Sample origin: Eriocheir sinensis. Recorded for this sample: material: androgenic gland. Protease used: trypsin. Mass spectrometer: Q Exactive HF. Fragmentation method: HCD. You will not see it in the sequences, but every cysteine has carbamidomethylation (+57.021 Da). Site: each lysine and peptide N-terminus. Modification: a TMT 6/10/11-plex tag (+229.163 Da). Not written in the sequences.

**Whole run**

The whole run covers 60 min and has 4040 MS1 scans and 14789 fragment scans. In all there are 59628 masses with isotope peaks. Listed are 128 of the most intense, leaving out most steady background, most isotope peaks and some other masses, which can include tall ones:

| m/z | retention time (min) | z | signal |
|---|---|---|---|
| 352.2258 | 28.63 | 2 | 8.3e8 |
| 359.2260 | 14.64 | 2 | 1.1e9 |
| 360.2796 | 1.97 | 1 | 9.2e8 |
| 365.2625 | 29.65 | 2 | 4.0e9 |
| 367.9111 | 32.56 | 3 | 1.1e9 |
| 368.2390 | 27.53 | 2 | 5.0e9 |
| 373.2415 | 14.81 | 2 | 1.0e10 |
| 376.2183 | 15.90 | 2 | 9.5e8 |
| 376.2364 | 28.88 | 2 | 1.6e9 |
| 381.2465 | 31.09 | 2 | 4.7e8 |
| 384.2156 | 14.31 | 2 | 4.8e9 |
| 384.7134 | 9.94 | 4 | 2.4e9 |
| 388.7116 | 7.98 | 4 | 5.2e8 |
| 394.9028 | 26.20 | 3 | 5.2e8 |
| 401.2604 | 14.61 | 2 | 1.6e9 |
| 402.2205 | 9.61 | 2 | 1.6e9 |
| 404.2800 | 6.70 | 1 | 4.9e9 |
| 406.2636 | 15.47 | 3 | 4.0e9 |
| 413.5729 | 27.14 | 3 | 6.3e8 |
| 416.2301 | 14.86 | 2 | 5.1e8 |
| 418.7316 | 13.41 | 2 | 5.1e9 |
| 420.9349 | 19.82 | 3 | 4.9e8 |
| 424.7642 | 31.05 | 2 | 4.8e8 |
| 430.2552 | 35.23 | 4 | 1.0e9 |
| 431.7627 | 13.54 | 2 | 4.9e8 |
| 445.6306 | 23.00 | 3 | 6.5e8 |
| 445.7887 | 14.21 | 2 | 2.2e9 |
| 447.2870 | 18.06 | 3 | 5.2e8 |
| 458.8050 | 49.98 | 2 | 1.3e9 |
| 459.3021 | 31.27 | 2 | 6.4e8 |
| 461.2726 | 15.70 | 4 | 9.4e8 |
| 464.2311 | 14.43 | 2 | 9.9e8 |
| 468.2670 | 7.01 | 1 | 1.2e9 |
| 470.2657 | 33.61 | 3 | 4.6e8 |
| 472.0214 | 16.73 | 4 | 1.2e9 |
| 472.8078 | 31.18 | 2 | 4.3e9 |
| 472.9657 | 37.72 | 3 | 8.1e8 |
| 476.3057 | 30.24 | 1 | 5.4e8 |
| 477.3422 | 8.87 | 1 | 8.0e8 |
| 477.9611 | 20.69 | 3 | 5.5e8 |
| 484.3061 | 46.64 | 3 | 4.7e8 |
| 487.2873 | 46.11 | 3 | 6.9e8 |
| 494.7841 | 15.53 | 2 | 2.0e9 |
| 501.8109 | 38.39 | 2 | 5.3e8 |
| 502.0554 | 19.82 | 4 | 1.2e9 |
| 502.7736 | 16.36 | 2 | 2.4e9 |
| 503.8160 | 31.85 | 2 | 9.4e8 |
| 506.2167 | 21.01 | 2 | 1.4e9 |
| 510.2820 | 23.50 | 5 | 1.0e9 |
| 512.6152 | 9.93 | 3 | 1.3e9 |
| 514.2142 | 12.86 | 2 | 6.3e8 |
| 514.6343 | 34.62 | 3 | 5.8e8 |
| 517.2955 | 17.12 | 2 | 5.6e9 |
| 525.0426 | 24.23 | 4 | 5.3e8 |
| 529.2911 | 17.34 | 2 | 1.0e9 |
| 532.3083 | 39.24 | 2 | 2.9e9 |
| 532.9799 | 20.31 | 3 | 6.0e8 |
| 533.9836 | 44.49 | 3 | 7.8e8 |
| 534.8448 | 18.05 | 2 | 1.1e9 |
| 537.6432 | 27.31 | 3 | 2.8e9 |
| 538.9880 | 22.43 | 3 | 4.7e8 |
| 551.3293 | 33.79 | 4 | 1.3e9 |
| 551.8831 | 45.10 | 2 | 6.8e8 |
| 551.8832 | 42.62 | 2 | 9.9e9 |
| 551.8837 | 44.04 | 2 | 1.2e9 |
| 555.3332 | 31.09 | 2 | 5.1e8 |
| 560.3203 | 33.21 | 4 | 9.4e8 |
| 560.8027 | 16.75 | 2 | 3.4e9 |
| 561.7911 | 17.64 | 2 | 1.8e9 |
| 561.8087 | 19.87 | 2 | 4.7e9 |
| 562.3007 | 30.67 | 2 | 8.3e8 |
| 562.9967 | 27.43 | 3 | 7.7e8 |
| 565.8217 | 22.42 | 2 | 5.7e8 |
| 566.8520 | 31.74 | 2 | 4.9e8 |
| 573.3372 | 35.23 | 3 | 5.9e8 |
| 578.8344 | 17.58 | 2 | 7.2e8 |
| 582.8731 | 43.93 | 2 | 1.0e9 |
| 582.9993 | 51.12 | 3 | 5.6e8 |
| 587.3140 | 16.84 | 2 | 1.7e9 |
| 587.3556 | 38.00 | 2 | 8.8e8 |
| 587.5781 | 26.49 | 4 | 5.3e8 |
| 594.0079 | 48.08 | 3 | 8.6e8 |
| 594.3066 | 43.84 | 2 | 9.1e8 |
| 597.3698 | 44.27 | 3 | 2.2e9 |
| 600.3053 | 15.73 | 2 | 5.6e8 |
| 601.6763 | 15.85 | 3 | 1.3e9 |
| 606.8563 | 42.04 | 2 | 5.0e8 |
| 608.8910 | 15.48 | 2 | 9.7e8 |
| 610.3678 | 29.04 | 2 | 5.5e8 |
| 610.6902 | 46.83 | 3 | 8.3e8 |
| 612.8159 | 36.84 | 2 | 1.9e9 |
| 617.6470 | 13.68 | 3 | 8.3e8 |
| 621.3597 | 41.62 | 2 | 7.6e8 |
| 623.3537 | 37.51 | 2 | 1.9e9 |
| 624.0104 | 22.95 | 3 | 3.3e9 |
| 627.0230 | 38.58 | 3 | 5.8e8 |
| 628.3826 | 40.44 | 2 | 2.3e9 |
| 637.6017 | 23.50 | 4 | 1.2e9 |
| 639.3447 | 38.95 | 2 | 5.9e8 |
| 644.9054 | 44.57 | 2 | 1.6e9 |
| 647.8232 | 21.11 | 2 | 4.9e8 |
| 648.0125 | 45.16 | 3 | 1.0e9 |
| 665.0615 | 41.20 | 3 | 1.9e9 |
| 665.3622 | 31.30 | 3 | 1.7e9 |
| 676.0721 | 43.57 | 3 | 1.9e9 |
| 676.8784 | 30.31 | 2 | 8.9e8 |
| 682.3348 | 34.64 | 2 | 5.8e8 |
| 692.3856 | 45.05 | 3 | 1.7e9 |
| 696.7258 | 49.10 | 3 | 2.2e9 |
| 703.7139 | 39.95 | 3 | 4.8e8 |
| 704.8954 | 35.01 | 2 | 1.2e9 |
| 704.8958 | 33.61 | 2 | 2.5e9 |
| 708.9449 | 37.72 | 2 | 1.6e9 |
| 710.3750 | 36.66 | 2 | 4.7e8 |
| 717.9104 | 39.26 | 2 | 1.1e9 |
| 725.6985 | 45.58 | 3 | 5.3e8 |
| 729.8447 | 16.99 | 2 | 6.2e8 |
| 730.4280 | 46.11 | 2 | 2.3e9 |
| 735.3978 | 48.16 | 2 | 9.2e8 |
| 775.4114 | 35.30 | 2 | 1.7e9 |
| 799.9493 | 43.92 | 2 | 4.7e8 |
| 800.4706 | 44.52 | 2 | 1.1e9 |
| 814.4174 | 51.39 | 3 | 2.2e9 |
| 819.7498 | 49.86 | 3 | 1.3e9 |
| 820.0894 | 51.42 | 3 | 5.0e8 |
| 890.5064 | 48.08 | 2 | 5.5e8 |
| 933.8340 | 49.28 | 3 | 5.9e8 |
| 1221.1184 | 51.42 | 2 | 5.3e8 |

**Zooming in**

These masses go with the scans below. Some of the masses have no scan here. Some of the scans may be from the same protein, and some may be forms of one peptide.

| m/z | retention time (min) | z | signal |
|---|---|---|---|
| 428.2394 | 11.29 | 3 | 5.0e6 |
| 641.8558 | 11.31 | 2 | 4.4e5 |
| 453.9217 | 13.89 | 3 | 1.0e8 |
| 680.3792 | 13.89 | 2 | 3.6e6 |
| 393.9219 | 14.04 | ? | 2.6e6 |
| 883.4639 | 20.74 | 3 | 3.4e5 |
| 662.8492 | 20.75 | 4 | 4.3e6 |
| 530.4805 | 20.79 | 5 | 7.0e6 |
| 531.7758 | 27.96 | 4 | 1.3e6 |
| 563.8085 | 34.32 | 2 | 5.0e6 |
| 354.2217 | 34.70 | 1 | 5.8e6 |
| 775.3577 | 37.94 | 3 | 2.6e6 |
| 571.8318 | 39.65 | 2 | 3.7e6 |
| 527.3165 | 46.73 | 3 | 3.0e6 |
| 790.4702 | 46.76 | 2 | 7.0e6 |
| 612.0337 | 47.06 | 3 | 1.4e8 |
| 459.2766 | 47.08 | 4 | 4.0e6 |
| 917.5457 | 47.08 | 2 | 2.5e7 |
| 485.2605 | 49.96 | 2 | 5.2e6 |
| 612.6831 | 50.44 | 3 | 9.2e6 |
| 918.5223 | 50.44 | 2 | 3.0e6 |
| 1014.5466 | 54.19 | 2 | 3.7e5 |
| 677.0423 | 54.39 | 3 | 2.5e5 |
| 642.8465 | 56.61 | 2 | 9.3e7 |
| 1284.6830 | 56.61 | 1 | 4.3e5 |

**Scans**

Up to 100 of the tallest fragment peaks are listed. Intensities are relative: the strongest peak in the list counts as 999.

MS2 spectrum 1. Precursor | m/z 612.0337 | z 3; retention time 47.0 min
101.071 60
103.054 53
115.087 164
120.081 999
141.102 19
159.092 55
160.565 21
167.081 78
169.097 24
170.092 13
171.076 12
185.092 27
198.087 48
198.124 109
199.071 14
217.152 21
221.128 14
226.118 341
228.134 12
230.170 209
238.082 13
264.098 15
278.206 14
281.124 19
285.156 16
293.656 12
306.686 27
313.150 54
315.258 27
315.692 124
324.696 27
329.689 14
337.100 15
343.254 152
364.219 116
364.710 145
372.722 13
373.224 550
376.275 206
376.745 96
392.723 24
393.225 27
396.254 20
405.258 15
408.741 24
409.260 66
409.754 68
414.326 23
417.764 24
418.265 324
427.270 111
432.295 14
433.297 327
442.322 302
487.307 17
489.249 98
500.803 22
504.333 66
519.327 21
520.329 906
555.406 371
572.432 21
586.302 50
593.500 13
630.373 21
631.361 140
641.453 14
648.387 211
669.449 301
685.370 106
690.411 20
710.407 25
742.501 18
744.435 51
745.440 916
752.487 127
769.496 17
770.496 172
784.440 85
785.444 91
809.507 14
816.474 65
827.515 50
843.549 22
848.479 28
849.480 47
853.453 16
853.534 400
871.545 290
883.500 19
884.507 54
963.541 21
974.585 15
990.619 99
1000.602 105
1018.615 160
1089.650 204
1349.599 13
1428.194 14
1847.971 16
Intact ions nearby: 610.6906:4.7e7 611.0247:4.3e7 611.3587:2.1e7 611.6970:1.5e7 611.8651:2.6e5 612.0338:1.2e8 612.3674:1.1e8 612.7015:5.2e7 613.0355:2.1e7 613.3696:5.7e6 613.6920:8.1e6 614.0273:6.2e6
Peak annotations: 376.275 -> y1 | 433.297 -> y2 | 217.152 -> y2^2 | 520.329 -> y3 | 648.387 -> y4 | 324.696 -> y4^2 | 745.440 -> y5 | 373.224 -> y5^2 | 816.474 -> y6 | 408.741 -> y6^2 | 963.541 -> y7 | 343.254 -> b1 | 442.322 -> b2 | 555.406 -> b3 | 669.449 -> b4 | 770.496 -> b5 | 871.545 -> b6 | 1018.615 -> b7 | 1089.650 -> b8 | 630.373 -> y4-18 | 631.361 -> y4-17 | 315.692 -> y4-18^2 | 364.219 -> y5-18^2 | 364.710 -> y5-17^2 | 752.487 -> b5-18 | 853.534 -> b6-18 | 1000.602 -> b7-18 | 315.258 -> a1 | 414.326 -> a2 | 641.453 -> a4 | 742.501 -> a5 | 843.549 -> a6 | 990.619 -> a7 | 141.102 -> AP-28 internal | 169.097 -> AP internal | 198.124 -> PQ-28 internal | 226.118 -> PQ internal | 228.134 -> LN internal | 313.150 -> PQS internal | 101.071 -> immonium Q | 120.081 -> immonium F | 230.170 -> intact tag
ID: LVLNTTFAPQSGK (prob. 0.99)

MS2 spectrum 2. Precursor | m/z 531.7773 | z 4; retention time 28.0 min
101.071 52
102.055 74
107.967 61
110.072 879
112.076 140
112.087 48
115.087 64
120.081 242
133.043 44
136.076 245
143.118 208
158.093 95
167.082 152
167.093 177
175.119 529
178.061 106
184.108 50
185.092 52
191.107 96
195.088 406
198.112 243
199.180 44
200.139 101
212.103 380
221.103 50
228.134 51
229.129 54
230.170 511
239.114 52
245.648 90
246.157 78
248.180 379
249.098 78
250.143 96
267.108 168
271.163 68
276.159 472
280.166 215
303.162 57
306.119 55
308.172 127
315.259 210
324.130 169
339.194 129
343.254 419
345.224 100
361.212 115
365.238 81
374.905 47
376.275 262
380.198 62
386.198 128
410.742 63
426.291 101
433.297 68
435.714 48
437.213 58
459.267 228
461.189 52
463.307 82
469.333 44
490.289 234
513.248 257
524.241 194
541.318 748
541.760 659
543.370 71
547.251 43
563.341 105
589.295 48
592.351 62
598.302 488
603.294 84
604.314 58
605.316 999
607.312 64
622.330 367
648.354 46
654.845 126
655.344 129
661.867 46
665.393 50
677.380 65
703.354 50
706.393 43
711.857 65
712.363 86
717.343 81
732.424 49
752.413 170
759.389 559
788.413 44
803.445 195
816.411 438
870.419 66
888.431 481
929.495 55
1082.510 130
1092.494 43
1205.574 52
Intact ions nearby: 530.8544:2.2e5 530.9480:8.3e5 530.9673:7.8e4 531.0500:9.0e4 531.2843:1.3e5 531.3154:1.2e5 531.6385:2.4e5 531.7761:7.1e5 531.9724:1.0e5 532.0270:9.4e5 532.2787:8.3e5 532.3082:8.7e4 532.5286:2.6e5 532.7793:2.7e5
Peak annotations: 175.119 -> y1 | 246.157 -> y2 | 345.224 -> y3 | 459.267 -> y4 | 622.330 -> y5 | 759.389 -> y6 | 380.198 -> y6^2 | 888.431 -> y7 | 513.248 -> y8^2 | 1082.510 -> y9 | 541.760 -> y9^2 | 598.302 -> y10^2 | 654.845 -> y11^2 | 343.254 -> b1 | 490.289 -> b2 | 605.316 -> b3 | 816.411 -> b5 | 929.495 -> b6 | 158.093 -> y1-17 | 229.129 -> y2-17 | 870.419 -> y7-18 | 435.714 -> y7-18^2 | 589.295 -> y10-18^2 | 703.354 -> y12-17^2 | 426.291 -> b2-64 | 541.318 -> b3-64 | 752.413 -> b5-64 | 315.259 -> a1 | 788.413 -> a5 | 167.093 -> GH-28 internal | 184.108 -> PN-28 internal | 195.088 -> GH internal | 200.139 -> NI-28 internal | 212.103 -> PN internal | 228.134 -> NI internal | 239.114 -> HE-28 internal | 249.098 -> HE-18 internal | 267.108 -> HE internal | 306.119 -> GHE-18 internal | 308.172 -> IGH internal | 324.130 -> GHE internal | 437.213 -> IGHE internal | 461.189 -> GHEH internal | 102.055 -> immonium E | 110.072 -> immonium H | 112.087 -> immonium R-17 | 136.076 -> immonium Y | 230.170 -> intact tag | 655.344 -> y11^2 M+1
ID: IM[Oxidation]DPNIIGHEHYNVAR (prob. 0.99)

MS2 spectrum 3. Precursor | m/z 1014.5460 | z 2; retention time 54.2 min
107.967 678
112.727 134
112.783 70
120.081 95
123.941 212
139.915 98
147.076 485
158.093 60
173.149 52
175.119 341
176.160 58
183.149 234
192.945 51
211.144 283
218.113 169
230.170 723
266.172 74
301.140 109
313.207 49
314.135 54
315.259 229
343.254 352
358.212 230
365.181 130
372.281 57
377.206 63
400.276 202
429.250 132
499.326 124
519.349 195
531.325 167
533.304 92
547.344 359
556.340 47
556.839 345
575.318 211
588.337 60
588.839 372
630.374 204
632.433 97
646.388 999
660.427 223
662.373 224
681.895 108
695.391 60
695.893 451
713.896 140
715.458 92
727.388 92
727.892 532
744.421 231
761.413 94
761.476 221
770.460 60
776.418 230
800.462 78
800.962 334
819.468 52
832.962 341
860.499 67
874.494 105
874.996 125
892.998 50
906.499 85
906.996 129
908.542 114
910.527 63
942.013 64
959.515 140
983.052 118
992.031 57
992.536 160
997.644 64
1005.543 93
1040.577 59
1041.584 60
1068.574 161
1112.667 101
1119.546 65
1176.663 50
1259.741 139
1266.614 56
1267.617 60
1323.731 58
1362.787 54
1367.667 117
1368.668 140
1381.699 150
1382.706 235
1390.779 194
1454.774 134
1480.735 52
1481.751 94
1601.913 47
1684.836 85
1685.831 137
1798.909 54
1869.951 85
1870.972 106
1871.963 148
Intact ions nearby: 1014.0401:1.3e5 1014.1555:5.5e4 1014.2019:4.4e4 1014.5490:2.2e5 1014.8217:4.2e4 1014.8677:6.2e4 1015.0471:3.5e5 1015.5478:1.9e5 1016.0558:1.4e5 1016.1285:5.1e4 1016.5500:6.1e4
Peak annotations: 175.119 -> y1 | 533.304 -> y5 | 646.388 -> y6 | 761.413 -> y7 | 959.515 -> y9 | 1119.546 -> y10 | 1266.614 -> y11 | 1367.667 -> y12 | 1480.735 -> y13 | 1684.836 -> y15 | 343.254 -> b1 | 400.276 -> b2 | 547.344 -> b3 | 660.427 -> b4 | 761.476 -> b5 | 908.542 -> b6 | 1068.574 -> b7 | 1381.699 -> b10 | 158.093 -> y1-17 | 358.212 -> y3-17 | 315.259 -> a1 | 372.281 -> a2 | 519.349 -> a3 | 632.433 -> a4 | 1040.577 -> a7 | 314.135 -> PTN[Deamidated] internal | 120.081 -> immonium F | 230.170 -> intact tag | 1041.584 -> a7 M+1 | 1267.617 -> y11 M+1 | 1368.668 -> y12 M+1 | 1382.706 -> b10 M+1 | 1481.751 -> y13 M+1 | 1685.831 -> y15 M+1
ID: LGFLTFCPTN[Deamidated]LGTTVR via the M+1 peak (prob. 0.90)

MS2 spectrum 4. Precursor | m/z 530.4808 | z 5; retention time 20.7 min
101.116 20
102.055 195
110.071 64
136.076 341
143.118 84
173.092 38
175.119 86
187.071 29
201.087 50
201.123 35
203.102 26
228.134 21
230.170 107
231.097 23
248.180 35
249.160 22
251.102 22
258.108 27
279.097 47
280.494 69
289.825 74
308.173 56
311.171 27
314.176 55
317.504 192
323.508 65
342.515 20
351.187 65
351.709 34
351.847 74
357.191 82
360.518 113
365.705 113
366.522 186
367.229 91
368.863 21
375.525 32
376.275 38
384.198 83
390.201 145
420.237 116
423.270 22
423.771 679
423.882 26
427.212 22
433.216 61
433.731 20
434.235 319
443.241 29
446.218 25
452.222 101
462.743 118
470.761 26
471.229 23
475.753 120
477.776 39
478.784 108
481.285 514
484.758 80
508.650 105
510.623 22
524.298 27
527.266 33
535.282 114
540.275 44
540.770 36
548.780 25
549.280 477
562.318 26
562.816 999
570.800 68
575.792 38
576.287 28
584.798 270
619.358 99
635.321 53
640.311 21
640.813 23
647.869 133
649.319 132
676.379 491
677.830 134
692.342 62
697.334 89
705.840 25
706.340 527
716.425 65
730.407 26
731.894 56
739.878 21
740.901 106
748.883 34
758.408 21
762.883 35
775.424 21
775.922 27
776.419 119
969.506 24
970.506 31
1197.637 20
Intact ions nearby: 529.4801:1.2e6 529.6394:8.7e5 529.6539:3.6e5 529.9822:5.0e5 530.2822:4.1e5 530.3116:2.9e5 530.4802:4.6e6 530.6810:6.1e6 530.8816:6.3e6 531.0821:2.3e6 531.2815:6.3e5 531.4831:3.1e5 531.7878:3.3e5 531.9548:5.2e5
Peak annotations: 175.119 -> y1 | 367.229 -> y4^2 | 423.771 -> y5^2 | 481.285 -> y6^2 | 562.816 -> y7^2 | 619.358 -> y8^2 | 647.869 -> y9^2 | 676.379 -> y10^2 | 740.901 -> y11^2 | 776.419 -> y12^2 | 730.407 -> b5 | 365.705 -> b5^2 | 434.235 -> b6^2 | 289.825 -> b6^3 | 484.758 -> b7^2 | 323.508 -> b7^3 | 549.280 -> b8^2 | 366.522 -> b8^3 | 584.798 -> b9^2 | 390.201 -> b9^3 | 649.319 -> b10^2 | 433.216 -> b10^3 | 677.830 -> b11^2 | 452.222 -> b11^3 | 706.340 -> b12^2 | 471.229 -> b12^3 | 762.883 -> b13^2 | 716.425 -> y4-17 | 731.894 -> y11-18^2 | 357.191 -> b5-17^2 | 475.753 -> b7-18^2 | 540.275 -> b8-18^2 | 540.770 -> b8-17^2 | 575.792 -> b9-18^2 | 576.287 -> b9-17^2 | 640.311 -> b10-18^2 | 640.813 -> b10-17^2 | 697.334 -> b12-18^2 | 173.092 -> EA-28 internal | 187.071 -> GE internal | 201.087 -> EA internal | 201.123 -> IS internal | 203.102 -> TE-28 internal | 228.134 -> GGI internal | 231.097 -> TE internal | 251.102 -> YD-28 internal | 258.108 -> AEG internal | 279.097 -> YD internal | 102.055 -> immonium E | 110.071 -> immonium H | 136.076 -> immonium Y | 230.170 -> intact tag
ID: GTRGEHTEAEGGIYDISNKR (prob. 0.99)

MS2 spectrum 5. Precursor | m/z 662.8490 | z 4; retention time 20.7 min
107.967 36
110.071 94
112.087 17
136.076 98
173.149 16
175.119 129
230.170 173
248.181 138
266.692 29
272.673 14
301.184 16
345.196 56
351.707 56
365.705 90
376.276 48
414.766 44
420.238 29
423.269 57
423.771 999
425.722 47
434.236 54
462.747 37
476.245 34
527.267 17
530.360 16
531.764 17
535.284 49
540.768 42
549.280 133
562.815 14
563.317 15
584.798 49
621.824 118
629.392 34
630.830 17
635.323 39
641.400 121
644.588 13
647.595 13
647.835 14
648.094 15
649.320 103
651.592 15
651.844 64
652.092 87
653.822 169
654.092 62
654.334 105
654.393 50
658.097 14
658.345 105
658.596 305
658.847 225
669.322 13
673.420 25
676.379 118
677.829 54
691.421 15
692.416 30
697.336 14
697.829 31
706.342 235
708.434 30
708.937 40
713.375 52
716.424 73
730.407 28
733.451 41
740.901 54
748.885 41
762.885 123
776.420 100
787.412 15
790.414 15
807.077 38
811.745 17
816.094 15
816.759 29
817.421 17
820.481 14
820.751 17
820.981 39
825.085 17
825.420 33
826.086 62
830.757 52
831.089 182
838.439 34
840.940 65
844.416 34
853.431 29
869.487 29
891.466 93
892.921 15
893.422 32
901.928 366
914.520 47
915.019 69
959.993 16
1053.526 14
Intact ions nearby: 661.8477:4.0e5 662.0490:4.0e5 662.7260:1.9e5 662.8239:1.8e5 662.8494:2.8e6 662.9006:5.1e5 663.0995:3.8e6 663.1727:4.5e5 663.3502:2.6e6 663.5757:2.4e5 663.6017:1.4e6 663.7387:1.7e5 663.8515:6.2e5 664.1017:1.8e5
Same neutral mass as scan 4, in a different charge state and at about the same time. The peaks in common include scan 4's b12^2, b13^2, y1, y5^2, y7^2, y10^2, y11^2 and y12^2.
Peak annotations: 175.119 -> y1 | 266.692 -> y2^2 | 733.451 -> y4 | 423.771 -> y5^2 | 562.815 -> y7^2 | 676.379 -> y10^2 | 740.901 -> y11^2 | 776.420 -> y12^2 | 840.940 -> y13^2 | 891.466 -> y14^2 | 959.993 -> y15^2 | 272.673 -> b3^2 | 301.184 -> b4^2 | 730.407 -> b5 | 365.705 -> b5^2 | 434.236 -> b6^2 | 549.280 -> b8^2 | 584.798 -> b9^2 | 649.320 -> b10^2 | 677.829 -> b11^2 | 706.342 -> b12^2 | 762.885 -> b13^2 | 844.416 -> b14^2 | 901.928 -> b15^2 | 825.420 -> b19^3 | 629.392 -> y3-17 | 716.424 -> y4-17 | 414.766 -> y5-18^2 | 713.375 -> b5-17 | 425.722 -> b6-17^2 | 476.245 -> b7-17^2 | 540.768 -> b8-17^2 | 669.322 -> b11-17^2 | 697.336 -> b12-18^2 | 697.829 -> b12-17^2 | 892.921 -> b15-18^2 | 893.422 -> b15-17^2 | 658.345 -> precursor-18^4 | 658.596 -> precursor-17^4 | 110.071 -> immonium H | 112.087 -> immonium R-17 | 136.076 -> immonium Y | 230.170 -> intact tag | 563.317 -> y7^2 M+1 | 658.847 -> precursor-17^4 M+1
ID: GTRGEHTEAEGGIYDISNKR (prob. 0.99)

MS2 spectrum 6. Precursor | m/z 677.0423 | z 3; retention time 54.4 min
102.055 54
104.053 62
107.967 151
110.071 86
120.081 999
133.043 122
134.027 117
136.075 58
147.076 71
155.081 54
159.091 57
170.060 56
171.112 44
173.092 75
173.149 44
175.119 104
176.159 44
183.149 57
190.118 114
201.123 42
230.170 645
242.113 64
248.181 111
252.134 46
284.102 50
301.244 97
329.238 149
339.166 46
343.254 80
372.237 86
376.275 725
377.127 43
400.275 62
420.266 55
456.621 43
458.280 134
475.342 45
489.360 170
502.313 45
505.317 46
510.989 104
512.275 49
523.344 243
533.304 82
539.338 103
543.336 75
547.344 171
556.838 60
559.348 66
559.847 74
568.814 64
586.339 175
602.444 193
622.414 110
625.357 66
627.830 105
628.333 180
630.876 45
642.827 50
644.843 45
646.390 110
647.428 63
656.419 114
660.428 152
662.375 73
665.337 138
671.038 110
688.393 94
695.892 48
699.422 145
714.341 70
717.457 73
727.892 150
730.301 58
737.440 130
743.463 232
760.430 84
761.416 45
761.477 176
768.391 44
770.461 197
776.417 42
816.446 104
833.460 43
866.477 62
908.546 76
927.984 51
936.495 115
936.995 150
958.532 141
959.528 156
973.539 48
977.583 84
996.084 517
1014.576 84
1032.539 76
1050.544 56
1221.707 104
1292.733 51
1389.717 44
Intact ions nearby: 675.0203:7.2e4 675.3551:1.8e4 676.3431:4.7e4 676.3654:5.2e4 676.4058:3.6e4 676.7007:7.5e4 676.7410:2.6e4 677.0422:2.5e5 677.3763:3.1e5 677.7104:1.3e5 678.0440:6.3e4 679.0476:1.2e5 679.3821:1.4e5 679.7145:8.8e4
Peak annotations: 175.119 -> y1 | 533.304 -> y5 | 646.390 -> y6 | 760.430 -> y7 | 958.532 -> y9 | 343.254 -> b1 | 400.275 -> b2 | 547.344 -> b3 | 660.428 -> b4 | 761.477 -> b5 | 908.546 -> b6 | 743.463 -> b5-18 | 120.081 -> immonium F | 133.043 -> immonium C(cam) | 230.170 -> intact tag | 959.528 -> y9 M+1
ID: LGFLTFCPTNLGTTVR via the M+3 peak (prob. 0.99)

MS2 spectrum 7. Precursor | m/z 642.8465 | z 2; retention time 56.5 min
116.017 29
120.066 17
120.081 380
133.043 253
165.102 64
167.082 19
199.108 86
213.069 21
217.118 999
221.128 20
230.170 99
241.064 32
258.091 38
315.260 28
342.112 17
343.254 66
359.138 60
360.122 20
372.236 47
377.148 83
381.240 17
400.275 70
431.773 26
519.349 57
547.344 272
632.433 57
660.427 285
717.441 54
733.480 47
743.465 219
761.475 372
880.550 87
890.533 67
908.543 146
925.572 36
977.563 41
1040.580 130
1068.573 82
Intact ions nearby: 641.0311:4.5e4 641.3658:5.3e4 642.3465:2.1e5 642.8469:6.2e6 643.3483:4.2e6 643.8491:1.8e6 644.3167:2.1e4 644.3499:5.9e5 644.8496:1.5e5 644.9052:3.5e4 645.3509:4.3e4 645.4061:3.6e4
Peak annotations: 120.066 -> y1 | 217.118 -> y2 | 377.148 -> y3 | 343.254 -> b1 | 400.275 -> b2 | 547.344 -> b3 | 660.427 -> b4 | 761.475 -> b5 | 908.543 -> b6 | 1068.573 -> b7 | 199.108 -> y2-18 | 359.138 -> y3-18 | 743.465 -> b5-18 | 890.533 -> b6-18 | 315.260 -> a1 | 519.349 -> a3 | 632.433 -> a4 | 733.480 -> a5 | 880.550 -> a6 | 1040.580 -> a7 | 258.091 -> CP internal | 120.081 -> immonium F | 133.043 -> immonium C(cam) | 230.170 -> intact tag
ID: LGFLTFCPT (prob. 0.99)

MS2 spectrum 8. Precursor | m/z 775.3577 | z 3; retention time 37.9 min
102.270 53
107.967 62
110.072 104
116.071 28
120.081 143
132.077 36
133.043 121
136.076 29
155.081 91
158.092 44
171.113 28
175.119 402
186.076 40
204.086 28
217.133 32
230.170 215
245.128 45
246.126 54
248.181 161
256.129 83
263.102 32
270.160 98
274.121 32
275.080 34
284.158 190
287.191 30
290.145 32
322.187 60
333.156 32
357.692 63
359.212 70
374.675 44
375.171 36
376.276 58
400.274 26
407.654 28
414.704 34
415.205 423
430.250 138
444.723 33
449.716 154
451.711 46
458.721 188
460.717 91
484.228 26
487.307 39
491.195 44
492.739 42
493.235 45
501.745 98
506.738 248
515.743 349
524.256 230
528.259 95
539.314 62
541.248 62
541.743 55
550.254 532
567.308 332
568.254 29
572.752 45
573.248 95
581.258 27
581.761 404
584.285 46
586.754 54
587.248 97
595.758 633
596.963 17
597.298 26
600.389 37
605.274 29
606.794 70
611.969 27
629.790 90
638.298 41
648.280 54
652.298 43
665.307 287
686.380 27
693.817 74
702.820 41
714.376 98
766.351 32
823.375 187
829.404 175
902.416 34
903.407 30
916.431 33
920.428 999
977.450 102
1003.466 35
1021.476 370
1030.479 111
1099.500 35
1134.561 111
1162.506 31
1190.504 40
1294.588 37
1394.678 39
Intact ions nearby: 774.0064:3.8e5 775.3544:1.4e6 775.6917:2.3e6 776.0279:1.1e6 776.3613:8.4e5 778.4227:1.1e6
Peak annotations: 175.119 -> y1 | 290.145 -> y2 | 568.254 -> y4 | 665.307 -> y5 | 333.156 -> y5^2 | 766.351 -> y6 | 823.375 -> y7 | 920.428 -> y8 | 460.717 -> y8^2 | 1021.476 -> y9 | 1134.561 -> y10 | 1294.588 -> y11 | 359.212 -> b1 | 430.250 -> b2 | 567.308 -> b3 | 284.158 -> b3^2 | 714.376 -> b4 | 357.692 -> b4^2 | 829.404 -> b5 | 415.205 -> b5^2 | 916.431 -> b6 | 458.721 -> b6^2 | 1030.479 -> b7 | 515.743 -> b7^2 | 1190.504 -> b8 | 595.758 -> b8^2 | 652.298 -> b9^2 | 702.820 -> b10^2 | 158.092 -> y1-17 | 648.280 -> y5-17 | 374.675 -> y6-18^2 | 375.171 -> y6-17^2 | 902.416 -> y8-18 | 903.407 -> y8-17 | 451.711 -> y8-18^2 | 1003.466 -> y9-18 | 449.716 -> b6-18^2 | 506.738 -> b7-18^2 | 586.754 -> b8-18^2 | 587.248 -> b8-17^2 | 693.817 -> b10-18^2 | 539.314 -> a3 | 686.380 -> a4 | 1162.506 -> a8 | 155.081 -> PG internal | 217.133 -> PF-28 internal | 245.128 -> PF internal | 246.126 -> CI-28 internal | 256.129 -> TPG internal | 263.102 -> FD internal | 274.121 -> CI internal | 275.080 -> NC internal | 491.195 -> PFMD internal | 110.072 -> immonium H | 120.081 -> immonium F | 133.043 -> immonium C(cam) | 230.170 -> intact tag
ID: EAHFDSNCITPGTPFMDR (prob. 0.99)

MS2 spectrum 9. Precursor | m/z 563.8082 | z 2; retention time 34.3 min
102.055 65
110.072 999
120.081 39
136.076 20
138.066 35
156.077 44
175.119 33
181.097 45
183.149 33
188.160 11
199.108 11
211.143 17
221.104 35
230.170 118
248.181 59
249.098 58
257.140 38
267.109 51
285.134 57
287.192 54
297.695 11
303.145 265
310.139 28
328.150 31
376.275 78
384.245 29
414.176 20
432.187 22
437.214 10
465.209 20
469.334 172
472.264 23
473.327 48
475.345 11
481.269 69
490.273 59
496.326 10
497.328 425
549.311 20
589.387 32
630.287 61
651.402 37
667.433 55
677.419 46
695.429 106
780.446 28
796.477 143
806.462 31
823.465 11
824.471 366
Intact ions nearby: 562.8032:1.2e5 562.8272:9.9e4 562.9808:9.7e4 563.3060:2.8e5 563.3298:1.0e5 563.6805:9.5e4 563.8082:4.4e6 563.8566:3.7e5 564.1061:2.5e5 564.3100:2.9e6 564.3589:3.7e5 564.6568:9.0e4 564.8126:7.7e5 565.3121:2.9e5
Peak annotations: 303.145 -> y2 | 432.187 -> y3 | 630.287 -> y5 | 287.192 -> b1 | 384.245 -> b2 | 497.328 -> b3 | 695.429 -> b5 | 824.471 -> b6 | 481.269 -> b7^2 | 285.134 -> y2-18 | 414.176 -> y3-18 | 677.419 -> b5-18 | 806.462 -> b6-18 | 472.264 -> b7-18^2 | 469.334 -> a3 | 667.433 -> a5 | 796.477 -> a6 | 181.097 -> PT-18 internal | 183.149 -> PI-28 internal | 199.108 -> PT internal | 211.143 -> PI internal | 249.098 -> EH-18 internal | 267.109 -> EH internal | 310.139 -> PTE-18 internal | 328.150 -> PTE internal | 465.209 -> PTEH internal | 102.055 -> immonium E | 110.072 -> immonium H | 120.081 -> immonium F | 230.170 -> intact tag
ID: GPIPTEHF (prob. 0.98)

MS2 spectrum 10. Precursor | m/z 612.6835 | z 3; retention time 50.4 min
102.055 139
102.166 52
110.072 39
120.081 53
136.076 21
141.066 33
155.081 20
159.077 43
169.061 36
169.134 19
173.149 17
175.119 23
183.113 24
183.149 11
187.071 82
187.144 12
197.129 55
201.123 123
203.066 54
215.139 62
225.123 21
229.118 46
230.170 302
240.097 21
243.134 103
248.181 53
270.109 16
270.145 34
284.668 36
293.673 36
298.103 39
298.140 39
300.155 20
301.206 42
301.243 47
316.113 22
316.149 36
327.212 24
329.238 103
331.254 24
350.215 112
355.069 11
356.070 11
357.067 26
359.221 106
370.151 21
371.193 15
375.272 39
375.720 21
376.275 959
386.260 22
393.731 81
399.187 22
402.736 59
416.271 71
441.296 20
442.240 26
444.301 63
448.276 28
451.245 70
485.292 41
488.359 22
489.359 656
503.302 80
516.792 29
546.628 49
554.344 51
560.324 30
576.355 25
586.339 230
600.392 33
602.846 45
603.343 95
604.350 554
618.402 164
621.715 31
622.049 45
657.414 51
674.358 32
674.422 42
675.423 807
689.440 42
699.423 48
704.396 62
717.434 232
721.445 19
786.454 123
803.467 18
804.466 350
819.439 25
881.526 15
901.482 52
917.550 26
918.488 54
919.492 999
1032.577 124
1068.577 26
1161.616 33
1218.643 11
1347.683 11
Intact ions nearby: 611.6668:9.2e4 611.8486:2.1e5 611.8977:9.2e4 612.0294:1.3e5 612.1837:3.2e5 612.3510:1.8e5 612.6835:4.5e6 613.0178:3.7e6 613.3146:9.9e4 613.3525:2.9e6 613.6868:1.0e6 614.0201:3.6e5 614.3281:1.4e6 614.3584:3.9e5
Peak annotations: 376.275 -> y1 | 489.359 -> y2 | 618.402 -> y3 | 675.423 -> y4 | 402.736 -> y5^2 | 917.550 -> y6 | 516.792 -> y7^2 | 329.238 -> b1 | 416.271 -> b2 | 503.302 -> b3 | 604.350 -> b4 | 717.434 -> b5 | 804.466 -> b6 | 919.492 -> b7 | 1032.577 -> b8 | 1161.616 -> b9 | 1218.643 -> b10 | 1347.683 -> b11 | 600.392 -> y3-18 | 657.414 -> y4-18 | 393.731 -> y5-18^2 | 485.292 -> b3-18 | 586.339 -> b4-18 | 699.423 -> b5-18 | 786.454 -> b6-18 | 901.482 -> b7-18 | 301.243 -> a1 | 576.355 -> a4 | 689.440 -> a5 | 159.077 -> EG-28 internal | 169.061 -> EG-18 internal | 183.113 -> LS-18 internal | 187.071 -> EG internal | 187.144 -> TL-28 internal | 197.129 -> TL-18 internal | 201.123 -> LS internal | 203.066 -> SN[Deamidated] internal | 215.139 -> TL internal | 225.123 -> LE-18 internal | 229.118 -> N[Deamidated]L internal | 243.134 -> LE internal | 298.103 -> EGE-18 internal | 298.140 -> LSN[Deamidated]-18 internal | 300.155 -> LEG internal | 316.113 -> EGE internal | 316.149 -> LSN[Deamidated] internal | 102.055 -> immonium E | 230.170 -> intact tag
ID: VSSTLSN[Deamidated]LEGELK (prob. 0.80) / other (prob. 0.20)

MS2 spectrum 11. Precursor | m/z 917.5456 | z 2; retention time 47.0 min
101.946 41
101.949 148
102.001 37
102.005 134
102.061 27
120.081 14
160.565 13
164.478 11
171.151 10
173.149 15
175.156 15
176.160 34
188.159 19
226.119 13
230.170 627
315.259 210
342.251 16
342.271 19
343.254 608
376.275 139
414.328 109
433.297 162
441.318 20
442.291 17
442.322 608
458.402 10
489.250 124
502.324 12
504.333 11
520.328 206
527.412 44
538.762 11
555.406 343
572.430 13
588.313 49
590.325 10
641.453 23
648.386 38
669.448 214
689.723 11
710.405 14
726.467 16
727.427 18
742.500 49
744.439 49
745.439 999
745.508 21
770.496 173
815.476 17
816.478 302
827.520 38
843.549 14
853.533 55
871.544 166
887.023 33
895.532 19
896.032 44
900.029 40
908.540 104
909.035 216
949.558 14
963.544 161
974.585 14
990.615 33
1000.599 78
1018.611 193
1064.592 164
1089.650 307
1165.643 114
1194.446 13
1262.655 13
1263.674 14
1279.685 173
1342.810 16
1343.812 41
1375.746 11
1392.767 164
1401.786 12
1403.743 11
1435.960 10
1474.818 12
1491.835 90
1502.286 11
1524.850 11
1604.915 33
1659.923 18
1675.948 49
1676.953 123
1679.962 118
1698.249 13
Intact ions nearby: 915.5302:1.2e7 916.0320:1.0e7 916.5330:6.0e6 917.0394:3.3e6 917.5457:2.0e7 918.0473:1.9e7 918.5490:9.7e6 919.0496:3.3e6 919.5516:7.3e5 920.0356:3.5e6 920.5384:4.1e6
The same neutral mass as scan 1, in a different charge state and at about the same time. Recurring here: scan 1's b8, y1, y2, y3, y4, y5, y6 and y7.
Peak annotations: 376.275 -> y1 | 433.297 -> y2 | 520.328 -> y3 | 648.386 -> y4 | 745.439 -> y5 | 816.478 -> y6 | 963.544 -> y7 | 1064.592 -> y8 | 1165.643 -> y9 | 1279.685 -> y10 | 1392.767 -> y11 | 1491.835 -> y12 | 343.254 -> b1 | 442.322 -> b2 | 555.406 -> b3 | 669.448 -> b4 | 770.496 -> b5 | 871.544 -> b6 | 1018.611 -> b7 | 1089.650 -> b8 | 1401.786 -> b11 | 727.427 -> y5-18 | 1262.655 -> y10-17 | 1375.746 -> y11-17 | 1474.818 -> y12-17 | 853.533 -> b6-18 | 1000.599 -> b7-18 | 315.259 -> a1 | 414.328 -> a2 | 527.412 -> a3 | 641.453 -> a4 | 742.500 -> a5 | 843.549 -> a6 | 990.615 -> a7 | 908.540 -> precursor-18^2 | 909.035 -> precursor-17^2 | 226.119 -> PQ internal | 120.081 -> immonium F | 230.170 -> intact tag
ID: LVLNTTFAPQSGK (prob. 0.99)

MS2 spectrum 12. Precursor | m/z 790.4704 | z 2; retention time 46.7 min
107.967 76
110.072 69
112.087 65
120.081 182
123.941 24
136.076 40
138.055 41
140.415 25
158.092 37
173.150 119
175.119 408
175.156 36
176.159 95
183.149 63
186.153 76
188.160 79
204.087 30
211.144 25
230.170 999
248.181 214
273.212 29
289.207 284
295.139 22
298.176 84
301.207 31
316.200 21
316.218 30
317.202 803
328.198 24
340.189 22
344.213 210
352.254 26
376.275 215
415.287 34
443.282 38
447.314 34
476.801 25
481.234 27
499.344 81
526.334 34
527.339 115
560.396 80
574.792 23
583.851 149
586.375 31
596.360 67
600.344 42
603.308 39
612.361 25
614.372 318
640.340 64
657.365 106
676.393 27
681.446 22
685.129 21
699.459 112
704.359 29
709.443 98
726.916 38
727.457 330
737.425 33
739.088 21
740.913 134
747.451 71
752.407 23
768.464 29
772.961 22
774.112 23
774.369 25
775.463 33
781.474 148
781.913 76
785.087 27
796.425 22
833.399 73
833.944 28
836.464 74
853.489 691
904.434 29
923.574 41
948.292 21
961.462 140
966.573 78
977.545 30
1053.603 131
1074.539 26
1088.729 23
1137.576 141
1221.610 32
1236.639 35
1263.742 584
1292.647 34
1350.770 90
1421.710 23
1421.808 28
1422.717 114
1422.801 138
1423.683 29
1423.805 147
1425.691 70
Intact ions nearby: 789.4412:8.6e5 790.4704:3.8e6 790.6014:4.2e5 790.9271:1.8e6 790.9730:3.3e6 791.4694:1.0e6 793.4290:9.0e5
Peak annotations: 175.119 -> y1 | 600.344 -> y6 | 657.365 -> y7 | 853.489 -> y9 | 966.573 -> y10 | 1053.603 -> y11 | 583.851 -> y12^2 | 1263.742 -> y13 | 317.202 -> b1 | 527.339 -> b3 | 614.372 -> b4 | 727.457 -> b5 | 923.574 -> b7 | 158.092 -> y1-17 | 328.198 -> y3-17 | 640.340 -> y7-17 | 836.464 -> y9-17 | 596.360 -> b4-18 | 709.443 -> b5-18 | 289.207 -> a1 | 499.344 -> a3 | 586.375 -> a4 | 699.459 -> a5 | 781.474 -> precursor-18^2 | 183.149 -> PI-28 internal | 211.144 -> PI internal | 298.176 -> PIS internal | 112.087 -> immonium R-17 | 230.170 -> intact tag
ID: SPISIPVGPGTLGR (prob. 0.99)

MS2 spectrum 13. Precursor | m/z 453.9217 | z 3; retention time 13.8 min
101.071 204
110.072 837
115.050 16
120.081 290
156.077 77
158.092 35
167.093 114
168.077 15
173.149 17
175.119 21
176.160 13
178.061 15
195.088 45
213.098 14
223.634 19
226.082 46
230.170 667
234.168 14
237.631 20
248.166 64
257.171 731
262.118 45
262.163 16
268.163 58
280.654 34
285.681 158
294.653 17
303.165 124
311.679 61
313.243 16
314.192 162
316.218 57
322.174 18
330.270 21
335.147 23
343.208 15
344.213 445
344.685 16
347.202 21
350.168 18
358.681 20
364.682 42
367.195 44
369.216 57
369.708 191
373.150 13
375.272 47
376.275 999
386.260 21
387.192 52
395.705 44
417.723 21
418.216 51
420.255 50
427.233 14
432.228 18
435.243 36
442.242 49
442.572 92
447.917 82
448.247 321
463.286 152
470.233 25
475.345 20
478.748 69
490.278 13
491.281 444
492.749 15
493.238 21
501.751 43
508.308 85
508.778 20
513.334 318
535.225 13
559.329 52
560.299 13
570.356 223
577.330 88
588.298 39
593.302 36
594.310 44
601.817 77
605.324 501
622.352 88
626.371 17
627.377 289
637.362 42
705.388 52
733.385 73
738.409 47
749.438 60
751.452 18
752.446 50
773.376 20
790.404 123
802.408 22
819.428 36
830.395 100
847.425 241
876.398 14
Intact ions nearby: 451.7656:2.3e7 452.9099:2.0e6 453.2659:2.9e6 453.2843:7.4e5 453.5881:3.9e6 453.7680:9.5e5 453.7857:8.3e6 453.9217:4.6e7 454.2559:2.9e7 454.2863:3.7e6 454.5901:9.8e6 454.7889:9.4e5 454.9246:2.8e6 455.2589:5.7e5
Peak annotations: 376.275 -> y1 | 513.334 -> y2 | 257.171 -> y2^2 | 570.356 -> y3 | 285.681 -> y3^2 | 627.377 -> y4 | 314.192 -> y4^2 | 435.243 -> y6^2 | 508.778 -> y7^2 | 344.213 -> b1 | 491.281 -> b2 | 605.324 -> b3 | 733.385 -> b4 | 790.404 -> b5 | 847.425 -> b6 | 492.749 -> b7^2 | 738.409 -> y5-17 | 369.708 -> y5-17^2 | 588.298 -> b3-17 | 773.376 -> b5-17 | 830.395 -> b6-17 | 316.218 -> a1 | 463.286 -> a2 | 577.330 -> a3 | 705.388 -> a4 | 819.428 -> a6 | 447.917 -> precursor-18^3 | 448.247 -> precursor-17^3 | 115.050 -> GG internal | 167.093 -> GH-28 internal | 195.088 -> GH internal | 262.118 -> FN internal | 101.071 -> immonium Q | 110.072 -> immonium H | 120.081 -> immonium F | 230.170 -> intact tag
ID: NFNQGGHK (prob. 0.99)

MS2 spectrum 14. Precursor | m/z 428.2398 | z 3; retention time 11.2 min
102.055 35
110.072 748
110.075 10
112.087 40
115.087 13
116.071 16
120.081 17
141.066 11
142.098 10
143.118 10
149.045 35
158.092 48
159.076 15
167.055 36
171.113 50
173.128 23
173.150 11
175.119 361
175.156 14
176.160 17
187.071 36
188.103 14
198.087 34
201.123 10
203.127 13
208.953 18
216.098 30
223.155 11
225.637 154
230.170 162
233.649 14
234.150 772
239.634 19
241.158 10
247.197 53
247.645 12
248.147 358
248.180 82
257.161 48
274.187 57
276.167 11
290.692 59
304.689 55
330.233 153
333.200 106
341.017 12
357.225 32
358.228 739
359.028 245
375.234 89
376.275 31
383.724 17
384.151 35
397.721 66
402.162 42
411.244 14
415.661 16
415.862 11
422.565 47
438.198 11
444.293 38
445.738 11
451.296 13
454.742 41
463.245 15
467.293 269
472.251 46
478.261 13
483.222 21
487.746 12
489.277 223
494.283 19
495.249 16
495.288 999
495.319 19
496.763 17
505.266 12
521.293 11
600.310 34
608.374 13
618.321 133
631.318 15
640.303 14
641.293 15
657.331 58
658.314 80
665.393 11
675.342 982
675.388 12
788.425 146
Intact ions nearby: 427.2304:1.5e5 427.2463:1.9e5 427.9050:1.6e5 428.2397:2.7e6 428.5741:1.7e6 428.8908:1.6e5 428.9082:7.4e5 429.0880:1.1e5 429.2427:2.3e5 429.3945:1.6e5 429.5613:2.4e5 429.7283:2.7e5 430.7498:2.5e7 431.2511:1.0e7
Peak annotations: 175.119 -> y1 | 274.187 -> y2 | 375.234 -> y3 | 489.277 -> y4 | 618.321 -> y5 | 675.342 -> y6 | 788.425 -> y7 | 463.245 -> y8^2 | 358.228 -> b1 | 495.288 -> b2 | 248.147 -> b2^2 | 608.374 -> b3 | 304.689 -> b3^2 | 665.393 -> b4 | 333.200 -> b4^2 | 397.721 -> b5^2 | 454.742 -> b6^2 | 505.266 -> b7^2 | 158.092 -> y1-17 | 257.161 -> y2-17 | 357.225 -> y3-18 | 472.251 -> y4-17 | 600.310 -> y5-18 | 657.331 -> y6-18 | 658.314 -> y6-17 | 478.261 -> b2-17 | 239.634 -> b2-17^2 | 445.738 -> b6-18^2 | 330.233 -> a1 | 467.293 -> a2 | 422.565 -> precursor-17^3 | 143.118 -> LG-28 internal | 159.076 -> GE-28 internal | 171.113 -> LG internal | 173.128 -> TV-28 internal | 187.071 -> GE internal | 188.103 -> NT-28 internal | 198.087 -> NT-18 internal | 201.123 -> TV internal | 216.098 -> NT internal | 402.162 -> GENT internal | 102.055 -> immonium E | 110.072 -> immonium H | 112.087 -> immonium R-17 | 230.170 -> intact tag
ID: QHLGENTVR (prob. 0.99)

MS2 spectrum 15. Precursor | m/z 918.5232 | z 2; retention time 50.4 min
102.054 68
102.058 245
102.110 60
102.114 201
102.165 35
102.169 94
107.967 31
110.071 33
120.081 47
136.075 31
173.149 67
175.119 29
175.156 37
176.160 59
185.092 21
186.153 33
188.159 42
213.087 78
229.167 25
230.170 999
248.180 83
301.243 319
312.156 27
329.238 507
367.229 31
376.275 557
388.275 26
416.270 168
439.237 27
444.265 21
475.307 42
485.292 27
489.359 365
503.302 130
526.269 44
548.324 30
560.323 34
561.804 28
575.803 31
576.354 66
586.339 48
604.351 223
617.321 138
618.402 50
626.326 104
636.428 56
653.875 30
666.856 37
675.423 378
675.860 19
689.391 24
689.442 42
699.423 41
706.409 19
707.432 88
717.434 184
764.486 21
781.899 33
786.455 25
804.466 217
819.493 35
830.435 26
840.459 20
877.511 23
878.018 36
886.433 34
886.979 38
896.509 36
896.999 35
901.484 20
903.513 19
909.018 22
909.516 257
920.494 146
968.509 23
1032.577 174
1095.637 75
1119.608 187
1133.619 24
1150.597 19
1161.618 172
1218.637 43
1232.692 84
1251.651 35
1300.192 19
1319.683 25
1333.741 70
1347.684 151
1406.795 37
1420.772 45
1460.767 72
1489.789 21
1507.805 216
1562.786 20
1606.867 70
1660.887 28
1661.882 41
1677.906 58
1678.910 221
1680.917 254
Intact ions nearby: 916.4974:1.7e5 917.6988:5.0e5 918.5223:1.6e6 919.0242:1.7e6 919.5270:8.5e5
Peak annotations: 376.275 -> y1 | 489.359 -> y2 | 618.402 -> y3 | 675.423 -> y4 | 1119.608 -> y8 | 1232.692 -> y9 | 1333.741 -> y10 | 1420.772 -> y11 | 1507.805 -> y12 | 329.238 -> b1 | 416.270 -> b2 | 503.302 -> b3 | 604.351 -> b4 | 717.434 -> b5 | 804.466 -> b6 | 1032.577 -> b8 | 1161.618 -> b9 | 1218.637 -> b10 | 1347.684 -> b11 | 1460.767 -> b12 | 1489.789 -> y12-18 | 485.292 -> b3-18 | 586.339 -> b4-18 | 699.423 -> b5-18 | 786.455 -> b6-18 | 901.484 -> b7-18 | 301.243 -> a1 | 388.275 -> a2 | 475.307 -> a3 | 576.354 -> a4 | 689.442 -> a5 | 1133.619 -> a9 | 1319.683 -> a11 | 909.516 -> precursor-18^2 | 102.054 -> immonium E | 230.170 -> intact tag
ID: VSSTLSN[Deamidated]LEGELK (prob. 0.75) / other (prob. 0.25)

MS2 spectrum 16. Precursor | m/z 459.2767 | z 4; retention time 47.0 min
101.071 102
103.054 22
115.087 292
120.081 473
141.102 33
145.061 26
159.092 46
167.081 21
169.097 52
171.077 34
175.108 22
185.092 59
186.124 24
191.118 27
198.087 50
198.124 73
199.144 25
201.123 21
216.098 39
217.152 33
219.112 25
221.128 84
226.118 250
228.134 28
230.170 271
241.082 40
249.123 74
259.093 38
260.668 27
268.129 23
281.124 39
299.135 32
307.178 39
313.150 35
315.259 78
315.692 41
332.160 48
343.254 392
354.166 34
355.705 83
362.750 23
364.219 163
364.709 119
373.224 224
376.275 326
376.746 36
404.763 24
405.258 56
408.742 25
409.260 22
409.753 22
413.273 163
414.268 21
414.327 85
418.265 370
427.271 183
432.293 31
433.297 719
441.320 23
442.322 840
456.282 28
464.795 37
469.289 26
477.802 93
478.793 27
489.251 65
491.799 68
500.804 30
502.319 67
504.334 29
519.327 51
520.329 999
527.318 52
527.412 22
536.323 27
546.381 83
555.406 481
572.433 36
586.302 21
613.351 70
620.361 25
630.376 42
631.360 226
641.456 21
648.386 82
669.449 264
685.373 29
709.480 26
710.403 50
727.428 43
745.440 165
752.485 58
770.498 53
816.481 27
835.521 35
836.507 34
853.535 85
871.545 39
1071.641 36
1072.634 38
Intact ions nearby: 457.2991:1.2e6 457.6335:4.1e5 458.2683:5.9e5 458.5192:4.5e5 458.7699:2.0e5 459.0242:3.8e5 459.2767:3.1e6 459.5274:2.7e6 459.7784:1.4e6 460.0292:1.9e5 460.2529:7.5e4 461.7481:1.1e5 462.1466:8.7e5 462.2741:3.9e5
The same neutral mass as scan 11, in a different charge state and at about the same time. Recurring here: that scan's b5, b6, y1, y2, y3, y4, y5 and y6.
Peak annotations: 376.275 -> y1 | 433.297 -> y2 | 217.152 -> y2^2 | 520.329 -> y3 | 260.668 -> y3^2 | 648.386 -> y4 | 745.440 -> y5 | 373.224 -> y5^2 | 816.481 -> y6 | 408.742 -> y6^2 | 343.254 -> b1 | 442.322 -> b2 | 555.406 -> b3 | 669.449 -> b4 | 770.498 -> b5 | 871.545 -> b6 | 502.319 -> y3-18 | 630.376 -> y4-18 | 631.360 -> y4-17 | 315.692 -> y4-18^2 | 727.428 -> y5-18 | 364.219 -> y5-18^2 | 364.709 -> y5-17^2 | 752.485 -> b5-18 | 853.535 -> b6-18 | 1071.641 -> b8-18 | 315.259 -> a1 | 414.327 -> a2 | 527.412 -> a3 | 641.456 -> a4 | 141.102 -> AP-28 internal | 145.061 -> SG internal | 169.097 -> AP internal | 191.118 -> FA-28 internal | 198.087 -> NT-18 internal | 198.124 -> PQ-28 internal | 216.098 -> NT internal | 219.112 -> FA internal | 221.128 -> TF-28 internal | 226.118 -> PQ internal | 228.134 -> LN internal | 249.123 -> TF internal | 313.150 -> PQS internal | 101.071 -> immonium Q | 120.081 -> immonium F | 230.170 -> intact tag
ID: LVLNTTFAPQSGK (prob. 0.99)

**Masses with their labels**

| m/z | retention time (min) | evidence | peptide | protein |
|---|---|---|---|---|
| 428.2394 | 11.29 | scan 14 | QHLGENTVR | ATPase |
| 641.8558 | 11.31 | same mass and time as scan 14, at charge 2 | QHLGENTVR | ATPase |
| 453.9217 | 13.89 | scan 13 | NFNQGGHK | Voltage-dependent anion-selective channel (D9IG67) |
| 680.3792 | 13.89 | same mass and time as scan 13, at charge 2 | NFNQGGHK | Voltage-dependent anion-selective channel (D9IG67) |
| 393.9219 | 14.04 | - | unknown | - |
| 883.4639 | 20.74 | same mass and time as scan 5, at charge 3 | GTRGEHTEAEGGIYDISNKR | Arginine kinase (Q9NH48) |
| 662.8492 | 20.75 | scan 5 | GTRGEHTEAEGGIYDISNKR | Arginine kinase (Q9NH48) |
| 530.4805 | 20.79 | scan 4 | GTRGEHTEAEGGIYDISNKR | Arginine kinase (Q9NH48) |
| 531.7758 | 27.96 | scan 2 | IM[Oxidation]DPNIIGHEHYNVAR | ATPase |
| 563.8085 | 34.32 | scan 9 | GPIPTEHF | ATPase |
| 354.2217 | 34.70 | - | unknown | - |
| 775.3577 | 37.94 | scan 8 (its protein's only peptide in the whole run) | EAHFDSNCITPGTPFMDR | Xrn2 (rests on one peptide) |
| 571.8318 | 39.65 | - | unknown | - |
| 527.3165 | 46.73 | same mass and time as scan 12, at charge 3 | SPISIPVGPGTLGR | ATPase |
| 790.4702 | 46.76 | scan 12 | SPISIPVGPGTLGR | ATPase |
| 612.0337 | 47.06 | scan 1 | LVLNTTFAPQSGK | Voltage-dependent anion-selective channel (D9IG67) |
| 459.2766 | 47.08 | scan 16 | LVLNTTFAPQSGK | Voltage-dependent anion-selective channel (D9IG67) |
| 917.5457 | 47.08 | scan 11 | LVLNTTFAPQSGK | Voltage-dependent anion-selective channel (D9IG67) |
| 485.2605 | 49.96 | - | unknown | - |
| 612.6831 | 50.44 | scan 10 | VSSTLSN[Deamidated]LEGELK (uncertain) | Arginine kinase (Q9NH48), if the peptide is right |
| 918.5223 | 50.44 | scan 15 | VSSTLSN[Deamidated]LEGELK (uncertain) | Arginine kinase (Q9NH48), if the peptide is right |
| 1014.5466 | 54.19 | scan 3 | LGFLTFCPTN[Deamidated]LGTTVR via the M+1 peak | Arginine kinase (Q9NH48) |
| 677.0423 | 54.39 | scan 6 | LGFLTFCPTNLGTTVR via the M+3 peak | Arginine kinase (Q9NH48) |
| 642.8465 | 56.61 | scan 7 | LGFLTFCPT | Arginine kinase (Q9NH48) |
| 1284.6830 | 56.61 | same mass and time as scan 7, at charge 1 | LGFLTFCPT | Arginine kinase (Q9NH48) |

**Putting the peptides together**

- Scans 1, 11, 13 and 16: 2 peptides of Voltage-dependent anion-selective channel (D9IG67, Eriocheir sinensis). These scans cover residues 96-108 and 266-273 of its 282 residues.
- Scans 2, 9, 12 and 14: 4 peptides of ATP synthase subunit beta (ATPase, A0AAF0Z413, Eriocheir sinensis). These scans cover residues 98-106, 127-140, 153-160 and 404-419 of its 525 residues.
- Scans 3, 4, 5, 6 and 7: 3 peptides of Arginine kinase (Q9NH48, Eriocheir sinensis). These scans cover residues 265-280 and 310-329 of its 357 residues. Scans 10 and 15 may belong here too.